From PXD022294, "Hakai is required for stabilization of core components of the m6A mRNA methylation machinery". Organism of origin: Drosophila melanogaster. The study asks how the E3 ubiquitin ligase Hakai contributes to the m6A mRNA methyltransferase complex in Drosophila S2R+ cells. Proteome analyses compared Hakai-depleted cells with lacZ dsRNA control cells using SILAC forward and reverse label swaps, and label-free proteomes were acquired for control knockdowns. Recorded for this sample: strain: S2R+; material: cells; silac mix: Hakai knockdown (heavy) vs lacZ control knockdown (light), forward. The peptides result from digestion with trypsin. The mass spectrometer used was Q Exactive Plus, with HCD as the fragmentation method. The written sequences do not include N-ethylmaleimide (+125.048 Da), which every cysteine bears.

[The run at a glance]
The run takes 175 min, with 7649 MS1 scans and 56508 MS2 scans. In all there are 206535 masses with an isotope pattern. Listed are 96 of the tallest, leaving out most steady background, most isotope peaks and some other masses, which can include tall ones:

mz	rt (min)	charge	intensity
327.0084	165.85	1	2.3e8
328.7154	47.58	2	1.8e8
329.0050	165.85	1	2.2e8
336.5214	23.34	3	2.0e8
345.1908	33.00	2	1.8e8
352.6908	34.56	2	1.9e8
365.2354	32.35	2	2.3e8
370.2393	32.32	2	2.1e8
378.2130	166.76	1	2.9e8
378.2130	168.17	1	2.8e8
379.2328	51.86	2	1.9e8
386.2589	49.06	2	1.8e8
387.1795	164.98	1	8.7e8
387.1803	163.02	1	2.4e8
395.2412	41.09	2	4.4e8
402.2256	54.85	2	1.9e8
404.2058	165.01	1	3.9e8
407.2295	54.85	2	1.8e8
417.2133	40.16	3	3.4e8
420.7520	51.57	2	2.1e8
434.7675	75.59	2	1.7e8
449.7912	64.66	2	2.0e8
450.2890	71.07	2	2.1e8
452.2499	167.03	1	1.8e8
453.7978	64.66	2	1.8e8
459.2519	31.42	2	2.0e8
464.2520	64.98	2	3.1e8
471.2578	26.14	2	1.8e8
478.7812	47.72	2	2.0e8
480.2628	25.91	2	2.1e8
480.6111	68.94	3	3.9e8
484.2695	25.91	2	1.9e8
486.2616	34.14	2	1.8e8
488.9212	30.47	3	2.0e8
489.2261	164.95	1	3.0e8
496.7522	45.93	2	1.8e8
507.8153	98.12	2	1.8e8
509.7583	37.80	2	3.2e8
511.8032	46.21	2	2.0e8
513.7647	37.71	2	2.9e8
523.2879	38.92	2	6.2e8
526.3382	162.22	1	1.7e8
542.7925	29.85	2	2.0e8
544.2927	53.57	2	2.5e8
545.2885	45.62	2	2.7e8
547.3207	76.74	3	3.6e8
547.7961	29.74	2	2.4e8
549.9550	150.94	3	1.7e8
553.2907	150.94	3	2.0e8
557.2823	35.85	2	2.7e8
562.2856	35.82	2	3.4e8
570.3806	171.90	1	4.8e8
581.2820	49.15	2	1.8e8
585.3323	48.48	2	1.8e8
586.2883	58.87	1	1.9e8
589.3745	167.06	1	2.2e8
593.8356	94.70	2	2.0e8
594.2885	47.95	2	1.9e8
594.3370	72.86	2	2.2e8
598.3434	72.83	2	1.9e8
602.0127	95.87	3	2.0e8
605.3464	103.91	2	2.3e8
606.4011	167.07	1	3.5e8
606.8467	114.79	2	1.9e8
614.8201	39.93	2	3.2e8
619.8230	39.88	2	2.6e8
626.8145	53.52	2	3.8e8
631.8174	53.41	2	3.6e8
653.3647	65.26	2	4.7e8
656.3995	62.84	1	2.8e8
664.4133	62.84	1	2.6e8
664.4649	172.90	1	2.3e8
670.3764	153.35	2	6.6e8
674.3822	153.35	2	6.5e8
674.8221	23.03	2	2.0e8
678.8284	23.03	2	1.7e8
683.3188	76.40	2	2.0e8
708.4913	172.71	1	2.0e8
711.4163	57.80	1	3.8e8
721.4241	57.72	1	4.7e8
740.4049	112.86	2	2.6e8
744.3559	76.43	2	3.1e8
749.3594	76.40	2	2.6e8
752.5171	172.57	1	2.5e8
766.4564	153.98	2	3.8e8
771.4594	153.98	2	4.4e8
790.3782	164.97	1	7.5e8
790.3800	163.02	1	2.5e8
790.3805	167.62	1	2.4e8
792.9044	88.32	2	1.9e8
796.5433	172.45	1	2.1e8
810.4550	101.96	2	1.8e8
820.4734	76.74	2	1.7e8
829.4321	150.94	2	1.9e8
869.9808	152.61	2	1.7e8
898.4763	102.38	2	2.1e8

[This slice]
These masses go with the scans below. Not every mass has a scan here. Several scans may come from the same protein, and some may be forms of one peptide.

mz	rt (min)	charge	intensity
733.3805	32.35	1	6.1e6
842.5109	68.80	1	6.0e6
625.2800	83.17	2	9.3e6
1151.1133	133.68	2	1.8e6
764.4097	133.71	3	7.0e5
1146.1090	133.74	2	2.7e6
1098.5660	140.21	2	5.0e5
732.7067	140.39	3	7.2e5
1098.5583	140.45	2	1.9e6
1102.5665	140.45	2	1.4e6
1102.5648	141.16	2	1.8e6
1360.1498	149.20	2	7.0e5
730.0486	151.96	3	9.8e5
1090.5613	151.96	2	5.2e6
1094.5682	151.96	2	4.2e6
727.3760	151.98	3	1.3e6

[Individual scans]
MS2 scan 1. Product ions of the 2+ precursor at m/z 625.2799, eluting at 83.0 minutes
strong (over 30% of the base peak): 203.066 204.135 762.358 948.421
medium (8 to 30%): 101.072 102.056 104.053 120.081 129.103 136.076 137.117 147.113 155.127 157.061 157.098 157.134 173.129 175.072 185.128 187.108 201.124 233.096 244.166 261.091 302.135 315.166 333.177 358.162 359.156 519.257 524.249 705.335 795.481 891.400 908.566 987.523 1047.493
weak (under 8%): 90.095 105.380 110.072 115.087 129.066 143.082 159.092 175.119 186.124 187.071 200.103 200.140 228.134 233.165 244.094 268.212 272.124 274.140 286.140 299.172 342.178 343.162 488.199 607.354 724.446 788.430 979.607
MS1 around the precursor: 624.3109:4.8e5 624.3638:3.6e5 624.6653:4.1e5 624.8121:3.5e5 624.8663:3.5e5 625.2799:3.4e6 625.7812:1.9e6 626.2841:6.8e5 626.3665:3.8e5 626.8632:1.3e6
Candidates, best first:
  SDVGEGWWEGK, probability 99%
Source protein: Sorting nexin (SH3PX1, Q9NCC3)
Fragment matches: [(948.421, "y8"), (203.066, "b2"), (762.358, "y6"), (204.135, "y2"), (519.257, "y4"), (891.400, "y7"), (175.072, "a2"), (129.103, "y1-18"), (1047.493, "y9"), (333.177, "y3"), (302.135, "b3"), (524.249, "y9^2"), (102.056, "imm(E)"), (315.166, "y3-18"), (147.113, "y1"), (359.156, "b4"), (705.335, "y5"), (187.108, "y2-17"), (157.098, "int. VG"), (274.140, "a3"), (244.094, "int. GEG"), (286.140, "int. VGE"), (343.162, "int. VGEG"), (159.092, "imm(W)"), (272.124, "int. DVG"), (187.071, "int. GE"), (488.199, "b5"), (186.124, "y2-18")]

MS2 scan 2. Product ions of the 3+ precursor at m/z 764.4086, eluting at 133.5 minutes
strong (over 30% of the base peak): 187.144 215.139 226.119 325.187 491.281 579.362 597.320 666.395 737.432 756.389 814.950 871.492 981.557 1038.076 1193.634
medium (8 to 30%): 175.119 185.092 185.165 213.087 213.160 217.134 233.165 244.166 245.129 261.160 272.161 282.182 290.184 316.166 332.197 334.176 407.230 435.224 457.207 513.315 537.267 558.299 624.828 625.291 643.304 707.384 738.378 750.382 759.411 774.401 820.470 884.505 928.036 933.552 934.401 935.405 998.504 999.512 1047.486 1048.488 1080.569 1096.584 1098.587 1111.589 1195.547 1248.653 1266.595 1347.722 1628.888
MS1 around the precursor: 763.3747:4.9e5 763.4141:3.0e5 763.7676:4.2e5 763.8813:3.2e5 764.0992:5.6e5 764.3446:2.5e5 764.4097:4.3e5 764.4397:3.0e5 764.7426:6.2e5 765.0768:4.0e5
Candidates, best first:
  LSASGATSVPQVPDPFASPPLPR, probability 99%
Source protein: Sorting nexin (SH3PX1, Q9NCC3)
Fragment matches: [(1193.634, "y11"), (981.557, "y9"), (491.281, "y9^2"), (226.119, "int. PQ"), (579.362, "y5"), (756.389, "b9-18"), (737.432, "y7"), (325.187, "y6-17^2"), (666.395, "y6"), (597.320, "y11^2"), (759.411, "y14^2"), (213.087, "int. PD"), (999.512, "b11"), (272.161, "b3"), (774.401, "b9"), (537.267, "int. PQVPD"), (175.119, "y1"), (217.134, "int. PF-28"), (457.207, "int. PDPF"), (884.505, "y8"), (245.129, "int. PF"), (1080.569, "b12-18"), (1098.587, "b12"), (244.166, "a3"), (185.092, "int. SP"), (316.166, "int. PFA"), (290.184, "y5^2"), (1096.584, "y10")]

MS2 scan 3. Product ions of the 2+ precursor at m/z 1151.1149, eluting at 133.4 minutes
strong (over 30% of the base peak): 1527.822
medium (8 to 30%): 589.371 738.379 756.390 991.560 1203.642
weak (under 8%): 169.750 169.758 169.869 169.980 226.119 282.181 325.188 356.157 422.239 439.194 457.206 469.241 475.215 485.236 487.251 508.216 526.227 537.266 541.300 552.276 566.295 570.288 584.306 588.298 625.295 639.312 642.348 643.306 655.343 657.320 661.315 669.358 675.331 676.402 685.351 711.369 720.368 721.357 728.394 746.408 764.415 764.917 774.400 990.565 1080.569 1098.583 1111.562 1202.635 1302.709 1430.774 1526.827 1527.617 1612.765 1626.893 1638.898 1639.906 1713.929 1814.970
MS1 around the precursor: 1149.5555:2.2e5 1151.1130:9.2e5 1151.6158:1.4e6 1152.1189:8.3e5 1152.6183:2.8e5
Against scan 2, the neutral mass is about 10.01 Da heavier. Recurring here: that scan's b9 and b12. Moved by the same mass, divided by the ion's charge: scan 2's y5 to 589.371, y6 to 676.402, y9 to 991.560, y11 to 1203.642, y14^2 to 764.415.
Candidates, best first:
  LSASGATSVPQVPDPFASPPLPR[Label:13C(6)15N(4)], probability 99%
Source protein: Sorting nexin (SH3PX1, Q9NCC3)
Fragment matches: [(1527.822, "y14"), (1203.642, "y11"), (991.560, "y9"), (756.390, "b9-18"), (589.371, "y5"), (774.400, "b9"), (657.320, "b8-18"), (1713.929, "y16"), (282.181, "y2"), (676.402, "y6"), (1080.569, "b12-18"), (1626.893, "y15"), (457.206, "int. PDPF"), (764.917, "y14^2 isotope"), (1098.583, "b12"), (1302.709, "y12"), (570.288, "b7-18"), (764.415, "y14^2"), (588.298, "b7"), (487.251, "b6"), (675.331, "b8"), (325.188, "int. VPQ"), (422.239, "int. PQVP"), (469.241, "b6-18"), (1814.970, "y17"), (226.119, "int. PQ"), (537.266, "int. PQVPD"), (1430.774, "y13"), (746.408, "a9")]

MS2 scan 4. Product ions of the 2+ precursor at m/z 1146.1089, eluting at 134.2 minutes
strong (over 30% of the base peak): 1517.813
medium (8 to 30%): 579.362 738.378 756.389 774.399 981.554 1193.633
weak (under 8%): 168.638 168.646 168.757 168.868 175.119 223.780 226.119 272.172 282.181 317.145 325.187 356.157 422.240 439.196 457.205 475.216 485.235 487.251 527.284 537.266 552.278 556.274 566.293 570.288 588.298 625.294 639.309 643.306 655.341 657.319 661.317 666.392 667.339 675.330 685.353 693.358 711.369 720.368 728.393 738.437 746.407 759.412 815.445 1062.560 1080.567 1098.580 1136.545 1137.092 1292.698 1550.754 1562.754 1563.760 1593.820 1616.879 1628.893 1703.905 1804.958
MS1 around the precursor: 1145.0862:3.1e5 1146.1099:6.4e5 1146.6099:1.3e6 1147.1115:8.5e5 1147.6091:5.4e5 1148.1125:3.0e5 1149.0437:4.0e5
The same neutral mass as scan 2, in a different charge state. Shared peaks include that scan's b9, b12, y1, y5, y6, y9, y11 and y14^2.
Candidates, best first:
  LSASGATSVPQVPDPFASPPLPR, probability 99%
Source protein: Sorting nexin (SH3PX1, Q9NCC3)
Fragment matches: [(1517.813, "y14"), (1193.633, "y11"), (981.554, "y9"), (756.389, "b9-18"), (579.362, "y5"), (774.399, "b9"), (657.319, "b8-18"), (1703.905, "y16"), (1616.879, "y15"), (570.288, "b7-18"), (759.412, "y14^2"), (457.205, "int. PDPF"), (272.172, "y2"), (325.187, "int. VPQ"), (1292.698, "y12"), (1080.567, "b12-18"), (1804.958, "y17"), (588.298, "b7"), (487.251, "b6"), (1098.580, "b12"), (666.392, "y6"), (1137.092, "parent-18^2"), (422.240, "int. PQVP"), (675.330, "b8"), (746.407, "a9"), (226.119, "int. PQ"), (175.119, "y1"), (537.266, "int. PQVPD"), (317.145, "int. SGAT")]

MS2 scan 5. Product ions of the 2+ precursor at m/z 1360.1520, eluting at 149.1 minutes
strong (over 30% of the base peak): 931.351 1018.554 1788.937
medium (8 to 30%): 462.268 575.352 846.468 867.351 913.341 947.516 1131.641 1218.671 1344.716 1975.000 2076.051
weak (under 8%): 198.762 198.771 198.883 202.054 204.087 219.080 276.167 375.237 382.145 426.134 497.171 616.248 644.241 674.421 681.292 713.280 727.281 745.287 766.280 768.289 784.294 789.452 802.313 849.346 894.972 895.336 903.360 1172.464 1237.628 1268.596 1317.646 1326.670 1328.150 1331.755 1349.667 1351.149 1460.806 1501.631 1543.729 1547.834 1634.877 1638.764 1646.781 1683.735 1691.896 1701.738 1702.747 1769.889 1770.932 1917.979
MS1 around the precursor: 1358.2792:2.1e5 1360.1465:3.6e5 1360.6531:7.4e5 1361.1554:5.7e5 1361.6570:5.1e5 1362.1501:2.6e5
Candidates, best first:
  AM[Oxidation]YDFTGEPGSSELSIATGDVLSVTR, probability 99%
Source protein: Sorting nexin (SH3PX1, Q9NCC3)
Fragment matches: [(1788.937, "y18"), (931.351, "b8"), (1018.554, "y10"), (1218.671, "y12"), (1975.000, "y20"), (947.516, "y9"), (462.268, "y4"), (913.341, "b8-18"), (1131.641, "y11"), (846.468, "y8"), (2076.051, "y21"), (867.351, "b8-64"), (575.352, "y5"), (894.972, "y18^2"), (644.241, "b5"), (276.167, "y2"), (1331.755, "y13"), (497.171, "b4"), (674.421, "y6"), (1547.834, "y15"), (745.287, "b6"), (219.080, "b2"), (1917.979, "y19"), (784.294, "b7-18"), (903.360, "a8"), (727.281, "b6-18"), (1351.149, "parent-18^2"), (375.237, "y3"), (1691.896, "y17"), (1460.806, "y14"), (616.248, "a5"), (1683.735, "b16-18"), (1328.150, "parent-64^2"), (1770.932, "y18-18"), (1501.631, "b14"), (1172.464, "b11"), (1634.877, "y16"), (802.313, "b7"), (1702.747, "b16 isotope"), (382.145, "b3"), (789.452, "y7"), (1701.738, "b16"), (426.134, "int. M[Oxidation]YD"), (681.292, "b6-64")]

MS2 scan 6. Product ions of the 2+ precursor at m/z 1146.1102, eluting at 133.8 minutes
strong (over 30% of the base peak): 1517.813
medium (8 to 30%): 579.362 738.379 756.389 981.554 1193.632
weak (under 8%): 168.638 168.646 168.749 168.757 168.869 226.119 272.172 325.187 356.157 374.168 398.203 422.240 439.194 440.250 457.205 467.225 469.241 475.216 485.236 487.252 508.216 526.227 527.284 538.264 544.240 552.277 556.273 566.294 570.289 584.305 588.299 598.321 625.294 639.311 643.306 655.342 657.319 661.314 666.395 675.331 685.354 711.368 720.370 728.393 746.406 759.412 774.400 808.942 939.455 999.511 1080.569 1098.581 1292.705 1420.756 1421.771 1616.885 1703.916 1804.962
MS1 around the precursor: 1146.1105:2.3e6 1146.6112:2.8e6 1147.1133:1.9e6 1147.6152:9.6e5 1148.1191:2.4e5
The same neutral mass as scan 2, in a different charge state and at about the same time. The peaks in common include scan 2's b9, b11, b12, y5, y6, y9, y11 and y14^2.
Candidates, best first:
  LSASGATSVPQVPDPFASPPLPR, probability 99%
Source protein: Sorting nexin (SH3PX1, Q9NCC3)
Fragment matches: [(1517.813, "y14"), (1193.632, "y11"), (981.554, "y9"), (756.389, "b9-18"), (579.362, "y5"), (774.400, "b9"), (657.319, "b8-18"), (1703.916, "y16"), (1616.885, "y15"), (666.395, "y6"), (1080.569, "b12-18"), (1098.581, "b12"), (759.412, "y14^2"), (1292.705, "y12"), (272.172, "y2"), (570.289, "b7-18"), (487.252, "b6"), (588.299, "b7"), (1804.962, "y17"), (746.406, "a9"), (422.240, "int. PQVP"), (469.241, "b6-18"), (675.331, "b8"), (325.187, "int. VPQ"), (808.942, "y15^2"), (999.511, "b11"), (226.119, "int. PQ"), (398.203, "b5-18"), (1421.771, "y13 isotope"), (1420.756, "y13")]

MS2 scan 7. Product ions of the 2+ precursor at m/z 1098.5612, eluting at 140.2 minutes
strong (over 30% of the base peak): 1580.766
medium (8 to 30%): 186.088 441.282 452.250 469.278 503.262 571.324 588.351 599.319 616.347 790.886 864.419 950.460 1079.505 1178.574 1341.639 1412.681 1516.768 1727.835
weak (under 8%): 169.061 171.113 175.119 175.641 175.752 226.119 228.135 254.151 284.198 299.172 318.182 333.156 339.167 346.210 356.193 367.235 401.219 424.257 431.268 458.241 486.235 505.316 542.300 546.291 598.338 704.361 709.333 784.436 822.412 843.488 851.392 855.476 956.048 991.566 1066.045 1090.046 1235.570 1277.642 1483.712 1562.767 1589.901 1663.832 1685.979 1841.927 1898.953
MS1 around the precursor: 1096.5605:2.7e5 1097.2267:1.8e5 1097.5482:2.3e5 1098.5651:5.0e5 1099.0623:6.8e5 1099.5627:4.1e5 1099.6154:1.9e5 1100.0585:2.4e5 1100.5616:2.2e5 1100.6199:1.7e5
Candidates, best first:
  GQIGLFPAAYVEVM[Oxidation]SAAEAQK, probability 99%
Source protein: Sorting nexin (SH3PX1, Q9NCC3)
Fragment matches: [(1580.766, "y15"), (616.347, "b6"), (1516.768, "y15-64"), (1727.835, "y16"), (599.319, "b6-17"), (790.886, "y15^2"), (1341.639, "y12"), (469.278, "b5"), (1178.574, "y11"), (588.351, "a6"), (1079.505, "y10"), (864.419, "y16^2"), (186.088, "b2"), (441.282, "a5"), (1412.681, "y13"), (950.460, "y9"), (452.250, "b5-17"), (284.198, "int. IGL"), (356.193, "b4"), (1483.712, "y14"), (598.338, "b6-18"), (851.392, "y8"), (1663.832, "y16-64"), (704.361, "y7"), (546.291, "y5"), (346.210, "y3"), (431.268, "int. IGLF"), (171.113, "int. IG"), (1090.046, "parent-17^2"), (1562.767, "b15-17"), (318.182, "int. GLF"), (1277.642, "y12-64"), (299.172, "b3"), (855.476, "b9"), (339.167, "b4-17"), (784.436, "b8"), (169.061, "b2-17")]

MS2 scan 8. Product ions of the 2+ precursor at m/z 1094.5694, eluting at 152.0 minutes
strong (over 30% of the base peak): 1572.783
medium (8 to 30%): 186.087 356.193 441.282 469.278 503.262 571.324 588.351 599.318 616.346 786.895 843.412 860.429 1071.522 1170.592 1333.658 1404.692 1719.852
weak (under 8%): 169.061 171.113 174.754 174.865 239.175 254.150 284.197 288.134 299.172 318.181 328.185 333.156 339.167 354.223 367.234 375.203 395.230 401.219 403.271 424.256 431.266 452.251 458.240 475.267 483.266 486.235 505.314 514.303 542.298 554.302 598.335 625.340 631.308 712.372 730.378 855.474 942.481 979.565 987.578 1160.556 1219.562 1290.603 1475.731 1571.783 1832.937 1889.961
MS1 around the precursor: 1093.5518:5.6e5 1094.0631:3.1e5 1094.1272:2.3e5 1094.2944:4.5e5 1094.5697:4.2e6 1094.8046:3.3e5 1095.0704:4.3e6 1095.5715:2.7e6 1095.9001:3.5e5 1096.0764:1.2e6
Compared with scan 7, the neutral mass is about 7.98 Da lighter. Recurring here: that scan's b2, b3, b4, b5, b6 and b9. Moved by the same mass: that scan's y8 to 843.412, y9 to 942.481, y10 to 1071.522, y11 to 1170.592, y12 to 1333.658.
Candidates, best first:
  GQIGLFPAAYVEVMSAAEAQK[Label:13C(6)15N(2)], probability 99%
Source protein: Sorting nexin (SH3PX1, Q9NCC3)
Fragment matches: [(1572.783, "y15"), (1719.852, "y16"), (616.346, "b6"), (1333.658, "y12"), (186.087, "b2"), (599.318, "b6-17"), (469.278, "b5"), (588.351, "a6"), (356.193, "b4"), (843.412, "y8"), (1071.522, "y10"), (860.429, "y16^2"), (1170.592, "y11"), (441.282, "a5"), (786.895, "y15^2"), (1404.692, "y13"), (452.251, "b5-17"), (712.372, "y7"), (284.197, "int. IGL"), (942.481, "y9"), (554.302, "y5"), (299.172, "b3"), (1475.731, "y14"), (598.335, "b6-18"), (1889.961, "y18"), (354.223, "y3"), (483.266, "y4"), (855.474, "b9"), (328.185, "int. VEV"), (625.340, "y6"), (318.181, "int. GLF"), (431.266, "int. IGLF"), (171.113, "int. IG"), (339.167, "b4-17"), (169.061, "b2-17"), (1832.937, "y17"), (631.308, "int. PAAYVE")]

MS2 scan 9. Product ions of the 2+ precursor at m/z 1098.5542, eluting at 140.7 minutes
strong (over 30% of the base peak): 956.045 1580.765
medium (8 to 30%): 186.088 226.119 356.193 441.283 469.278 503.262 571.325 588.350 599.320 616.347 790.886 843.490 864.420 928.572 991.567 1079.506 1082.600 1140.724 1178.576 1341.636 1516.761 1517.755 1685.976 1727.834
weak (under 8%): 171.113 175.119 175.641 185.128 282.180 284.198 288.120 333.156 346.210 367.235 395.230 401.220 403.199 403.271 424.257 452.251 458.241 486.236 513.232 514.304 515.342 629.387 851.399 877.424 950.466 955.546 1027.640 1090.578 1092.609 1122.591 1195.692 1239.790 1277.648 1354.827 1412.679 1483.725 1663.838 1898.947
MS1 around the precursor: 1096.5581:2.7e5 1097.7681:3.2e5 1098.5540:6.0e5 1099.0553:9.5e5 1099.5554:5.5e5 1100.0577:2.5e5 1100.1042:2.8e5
The same precursor as scan 7 and at about the same time. Shared peaks include scan 7's y11, y12, y13, y14, y15, y15^2, y16 and y16^2.
Candidates, best first:
  GQIGLFPAAYVEVM[Oxidation]SAAEAQK, probability 99%
Source protein: Sorting nexin (SH3PX1, Q9NCC3)
Fragment matches: [(1580.765, "y15"), (1727.834, "y16"), (616.347, "b6"), (1517.755, "y15-64 isotope"), (1516.761, "y15-64"), (599.320, "b6-17"), (790.886, "y15^2"), (1341.636, "y12"), (1079.506, "y10"), (186.088, "b2"), (864.420, "y16^2"), (588.350, "a6"), (469.278, "b5"), (441.283, "a5"), (356.193, "b4"), (1178.576, "y11"), (1412.679, "y13"), (452.251, "b5-17"), (284.198, "int. IGL"), (851.399, "y8"), (346.210, "y3"), (1483.725, "y14"), (171.113, "int. IG"), (403.199, "int. PAAY"), (1663.838, "y16-64"), (1277.648, "y12-64"), (950.466, "y9")]

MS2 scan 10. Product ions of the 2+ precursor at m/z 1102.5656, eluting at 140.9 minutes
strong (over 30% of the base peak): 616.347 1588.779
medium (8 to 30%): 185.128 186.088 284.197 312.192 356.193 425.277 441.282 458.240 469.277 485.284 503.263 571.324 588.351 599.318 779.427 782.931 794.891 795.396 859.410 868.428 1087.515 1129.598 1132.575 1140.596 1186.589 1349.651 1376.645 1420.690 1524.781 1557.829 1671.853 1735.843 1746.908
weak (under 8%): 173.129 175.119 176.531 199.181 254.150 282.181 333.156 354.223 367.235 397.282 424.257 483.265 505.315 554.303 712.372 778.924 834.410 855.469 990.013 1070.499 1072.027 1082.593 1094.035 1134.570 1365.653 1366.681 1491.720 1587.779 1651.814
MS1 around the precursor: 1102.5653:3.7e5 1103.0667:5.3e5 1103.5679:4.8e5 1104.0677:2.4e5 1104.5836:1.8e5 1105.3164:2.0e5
Against scan 7, this peptide measures about 8.01 Da heavier. Shared peaks include that scan's b2, b4, b5, b6 and b9. Moved by the same mass: that scan's y3 to 354.223, y5 to 554.303, y7 to 712.372, y8 to 859.410, y10 to 1087.515.
Candidates, best first:
  GQIGLFPAAYVEVM[Oxidation]SAAEAQK[Label:13C(6)15N(2)], probability 99%
Source protein: Sorting nexin (SH3PX1, Q9NCC3)
Fragment matches: [(1588.779, "y15"), (616.347, "b6"), (1524.781, "y15-64"), (186.088, "b2"), (868.428, "y16^2"), (469.277, "b5"), (1735.843, "y16"), (599.318, "b6-17"), (588.351, "a6"), (1349.651, "y12"), (1087.515, "y10"), (441.282, "a5"), (795.396, "y15^2 isotope"), (1186.589, "y11"), (794.891, "y15^2"), (1420.690, "y13"), (356.193, "b4"), (284.197, "int. IGL"), (1671.853, "y16-64"), (859.410, "y8"), (554.303, "y5"), (483.265, "y4"), (855.469, "b9"), (1070.499, "y10-17"), (354.223, "y3"), (1491.720, "y14"), (712.372, "y7")]

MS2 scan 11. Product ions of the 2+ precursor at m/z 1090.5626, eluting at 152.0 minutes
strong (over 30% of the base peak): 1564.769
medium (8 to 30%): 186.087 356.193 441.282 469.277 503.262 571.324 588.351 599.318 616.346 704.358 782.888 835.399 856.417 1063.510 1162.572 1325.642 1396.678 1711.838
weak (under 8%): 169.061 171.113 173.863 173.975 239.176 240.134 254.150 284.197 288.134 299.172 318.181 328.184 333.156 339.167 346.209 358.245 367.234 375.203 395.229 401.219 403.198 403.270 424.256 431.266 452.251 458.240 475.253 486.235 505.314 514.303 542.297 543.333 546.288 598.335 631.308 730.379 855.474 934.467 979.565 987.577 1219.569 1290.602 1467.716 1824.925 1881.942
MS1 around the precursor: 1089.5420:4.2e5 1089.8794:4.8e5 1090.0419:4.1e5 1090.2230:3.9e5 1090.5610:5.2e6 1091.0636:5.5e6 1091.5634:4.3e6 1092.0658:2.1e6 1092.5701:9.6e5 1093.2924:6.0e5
Against scan 8, the neutral mass is about 8.01 Da lighter. Recurring here: scan 8's b2, b3, b4, b5, b6 and b9. Moved by the same mass: that scan's y3 to 346.209, y4 to 475.253, y5 to 546.288, y7 to 704.358, y8 to 835.399.
Candidates, best first:
  GQIGLFPAAYVEVMSAAEAQK, probability 99%
Source protein: Sorting nexin (SH3PX1, Q9NCC3)
Fragment matches: [(1564.769, "y15"), (1711.838, "y16"), (616.346, "b6"), (1325.642, "y12"), (599.318, "b6-17"), (186.087, "b2"), (469.277, "b5"), (588.351, "a6"), (356.193, "b4"), (1063.510, "y10"), (1162.572, "y11"), (1396.678, "y13"), (441.282, "a5"), (704.358, "y7"), (856.417, "y16^2"), (835.399, "y8"), (782.888, "y15^2"), (452.251, "b5-17"), (934.467, "y9"), (284.197, "int. IGL"), (546.288, "y5"), (1467.716, "y14"), (598.335, "b6-18"), (1881.942, "y18"), (299.172, "b3"), (318.181, "int. GLF"), (339.167, "b4-17"), (346.209, "y3"), (855.474, "b9"), (431.266, "int. IGLF"), (171.113, "int. IG"), (475.253, "y4"), (169.061, "b2-17"), (328.184, "int. VEV"), (631.308, "int. PAAYVE"), (240.134, "int. PAA"), (1824.925, "y17"), (403.198, "int. PAAY")]

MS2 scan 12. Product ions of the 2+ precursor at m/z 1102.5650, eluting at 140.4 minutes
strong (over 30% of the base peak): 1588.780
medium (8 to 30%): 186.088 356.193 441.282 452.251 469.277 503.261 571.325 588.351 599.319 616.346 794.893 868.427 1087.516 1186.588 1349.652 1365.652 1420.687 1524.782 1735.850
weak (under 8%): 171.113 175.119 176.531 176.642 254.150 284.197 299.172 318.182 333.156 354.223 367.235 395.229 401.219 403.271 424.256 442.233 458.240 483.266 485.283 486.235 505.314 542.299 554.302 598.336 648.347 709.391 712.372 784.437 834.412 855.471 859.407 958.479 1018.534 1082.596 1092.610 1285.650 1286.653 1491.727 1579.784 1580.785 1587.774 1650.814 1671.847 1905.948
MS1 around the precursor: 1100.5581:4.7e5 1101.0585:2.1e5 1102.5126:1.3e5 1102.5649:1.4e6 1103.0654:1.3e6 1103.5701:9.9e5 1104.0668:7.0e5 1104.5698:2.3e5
The same precursor as scan 10 and at about the same time. Recurring here: that scan's y11, y12, y13, y14, y15, y15^2, y16 and y16^2.
Candidates, best first:
  GQIGLFPAAYVEVM[Oxidation]SAAEAQK[Label:13C(6)15N(2)], probability 99%
Source protein: Sorting nexin (SH3PX1, Q9NCC3)
Fragment matches: [(1588.780, "y15"), (1524.782, "y15-64"), (616.346, "b6"), (1735.850, "y16"), (599.319, "b6-17"), (469.277, "b5"), (1349.652, "y12"), (186.088, "b2"), (868.427, "y16^2"), (588.351, "a6"), (1186.588, "y11"), (794.893, "y15^2"), (1087.516, "y10"), (441.282, "a5"), (356.193, "b4"), (452.251, "b5-17"), (1420.687, "y13"), (284.197, "int. IGL"), (859.407, "y8"), (958.479, "y9"), (1491.727, "y14"), (1671.847, "y16-64"), (1650.814, "b16"), (554.302, "y5"), (855.471, "b9"), (299.172, "b3"), (712.372, "y7"), (1580.785, "b15 isotope"), (1579.784, "b15"), (598.336, "b6-18"), (483.266, "y4"), (354.223, "y3"), (171.113, "int. IG"), (318.182, "int. GLF"), (1905.948, "y18"), (1286.653, "y12-64 isotope"), (1018.534, "b10"), (1285.650, "y12-64"), (784.437, "b8")]

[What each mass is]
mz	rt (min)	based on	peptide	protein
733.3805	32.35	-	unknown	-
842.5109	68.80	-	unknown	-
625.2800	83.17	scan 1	SDVGEGWWEGK	SH3PX1
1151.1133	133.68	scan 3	LSASGATSVPQVPDPFASPPLPR[Label:13C(6)15N(4)]	SH3PX1
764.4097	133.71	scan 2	LSASGATSVPQVPDPFASPPLPR	SH3PX1
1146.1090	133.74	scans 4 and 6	LSASGATSVPQVPDPFASPPLPR	SH3PX1
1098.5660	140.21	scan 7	GQIGLFPAAYVEVM[Oxidation]SAAEAQK	SH3PX1
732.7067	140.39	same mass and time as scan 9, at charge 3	GQIGLFPAAYVEVM[Oxidation]SAAEAQK	SH3PX1
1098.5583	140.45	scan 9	GQIGLFPAAYVEVM[Oxidation]SAAEAQK	SH3PX1
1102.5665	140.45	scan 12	GQIGLFPAAYVEVM[Oxidation]SAAEAQK[Label:13C(6)15N(2)]	SH3PX1
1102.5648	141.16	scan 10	GQIGLFPAAYVEVM[Oxidation]SAAEAQK[Label:13C(6)15N(2)]	SH3PX1
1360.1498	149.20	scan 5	AM[Oxidation]YDFTGEPGSSELSIATGDVLSVTR	SH3PX1
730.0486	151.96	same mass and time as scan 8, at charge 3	GQIGLFPAAYVEVMSAAEAQK[Label:13C(6)15N(2)]	SH3PX1
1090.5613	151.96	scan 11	GQIGLFPAAYVEVMSAAEAQK	SH3PX1
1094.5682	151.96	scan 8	GQIGLFPAAYVEVMSAAEAQK[Label:13C(6)15N(2)]	SH3PX1
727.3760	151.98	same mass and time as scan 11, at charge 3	GQIGLFPAAYVEVMSAAEAQK	SH3PX1

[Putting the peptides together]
- Scans 1, 2, 3, 4, 5, 6, 7, 8, 9, 10, 11 and 12: 4 peptides of Sorting nexin (SH3PX1, Q9NCC3). These scans cover residues 7-43 and 47-90 of its 565 residues.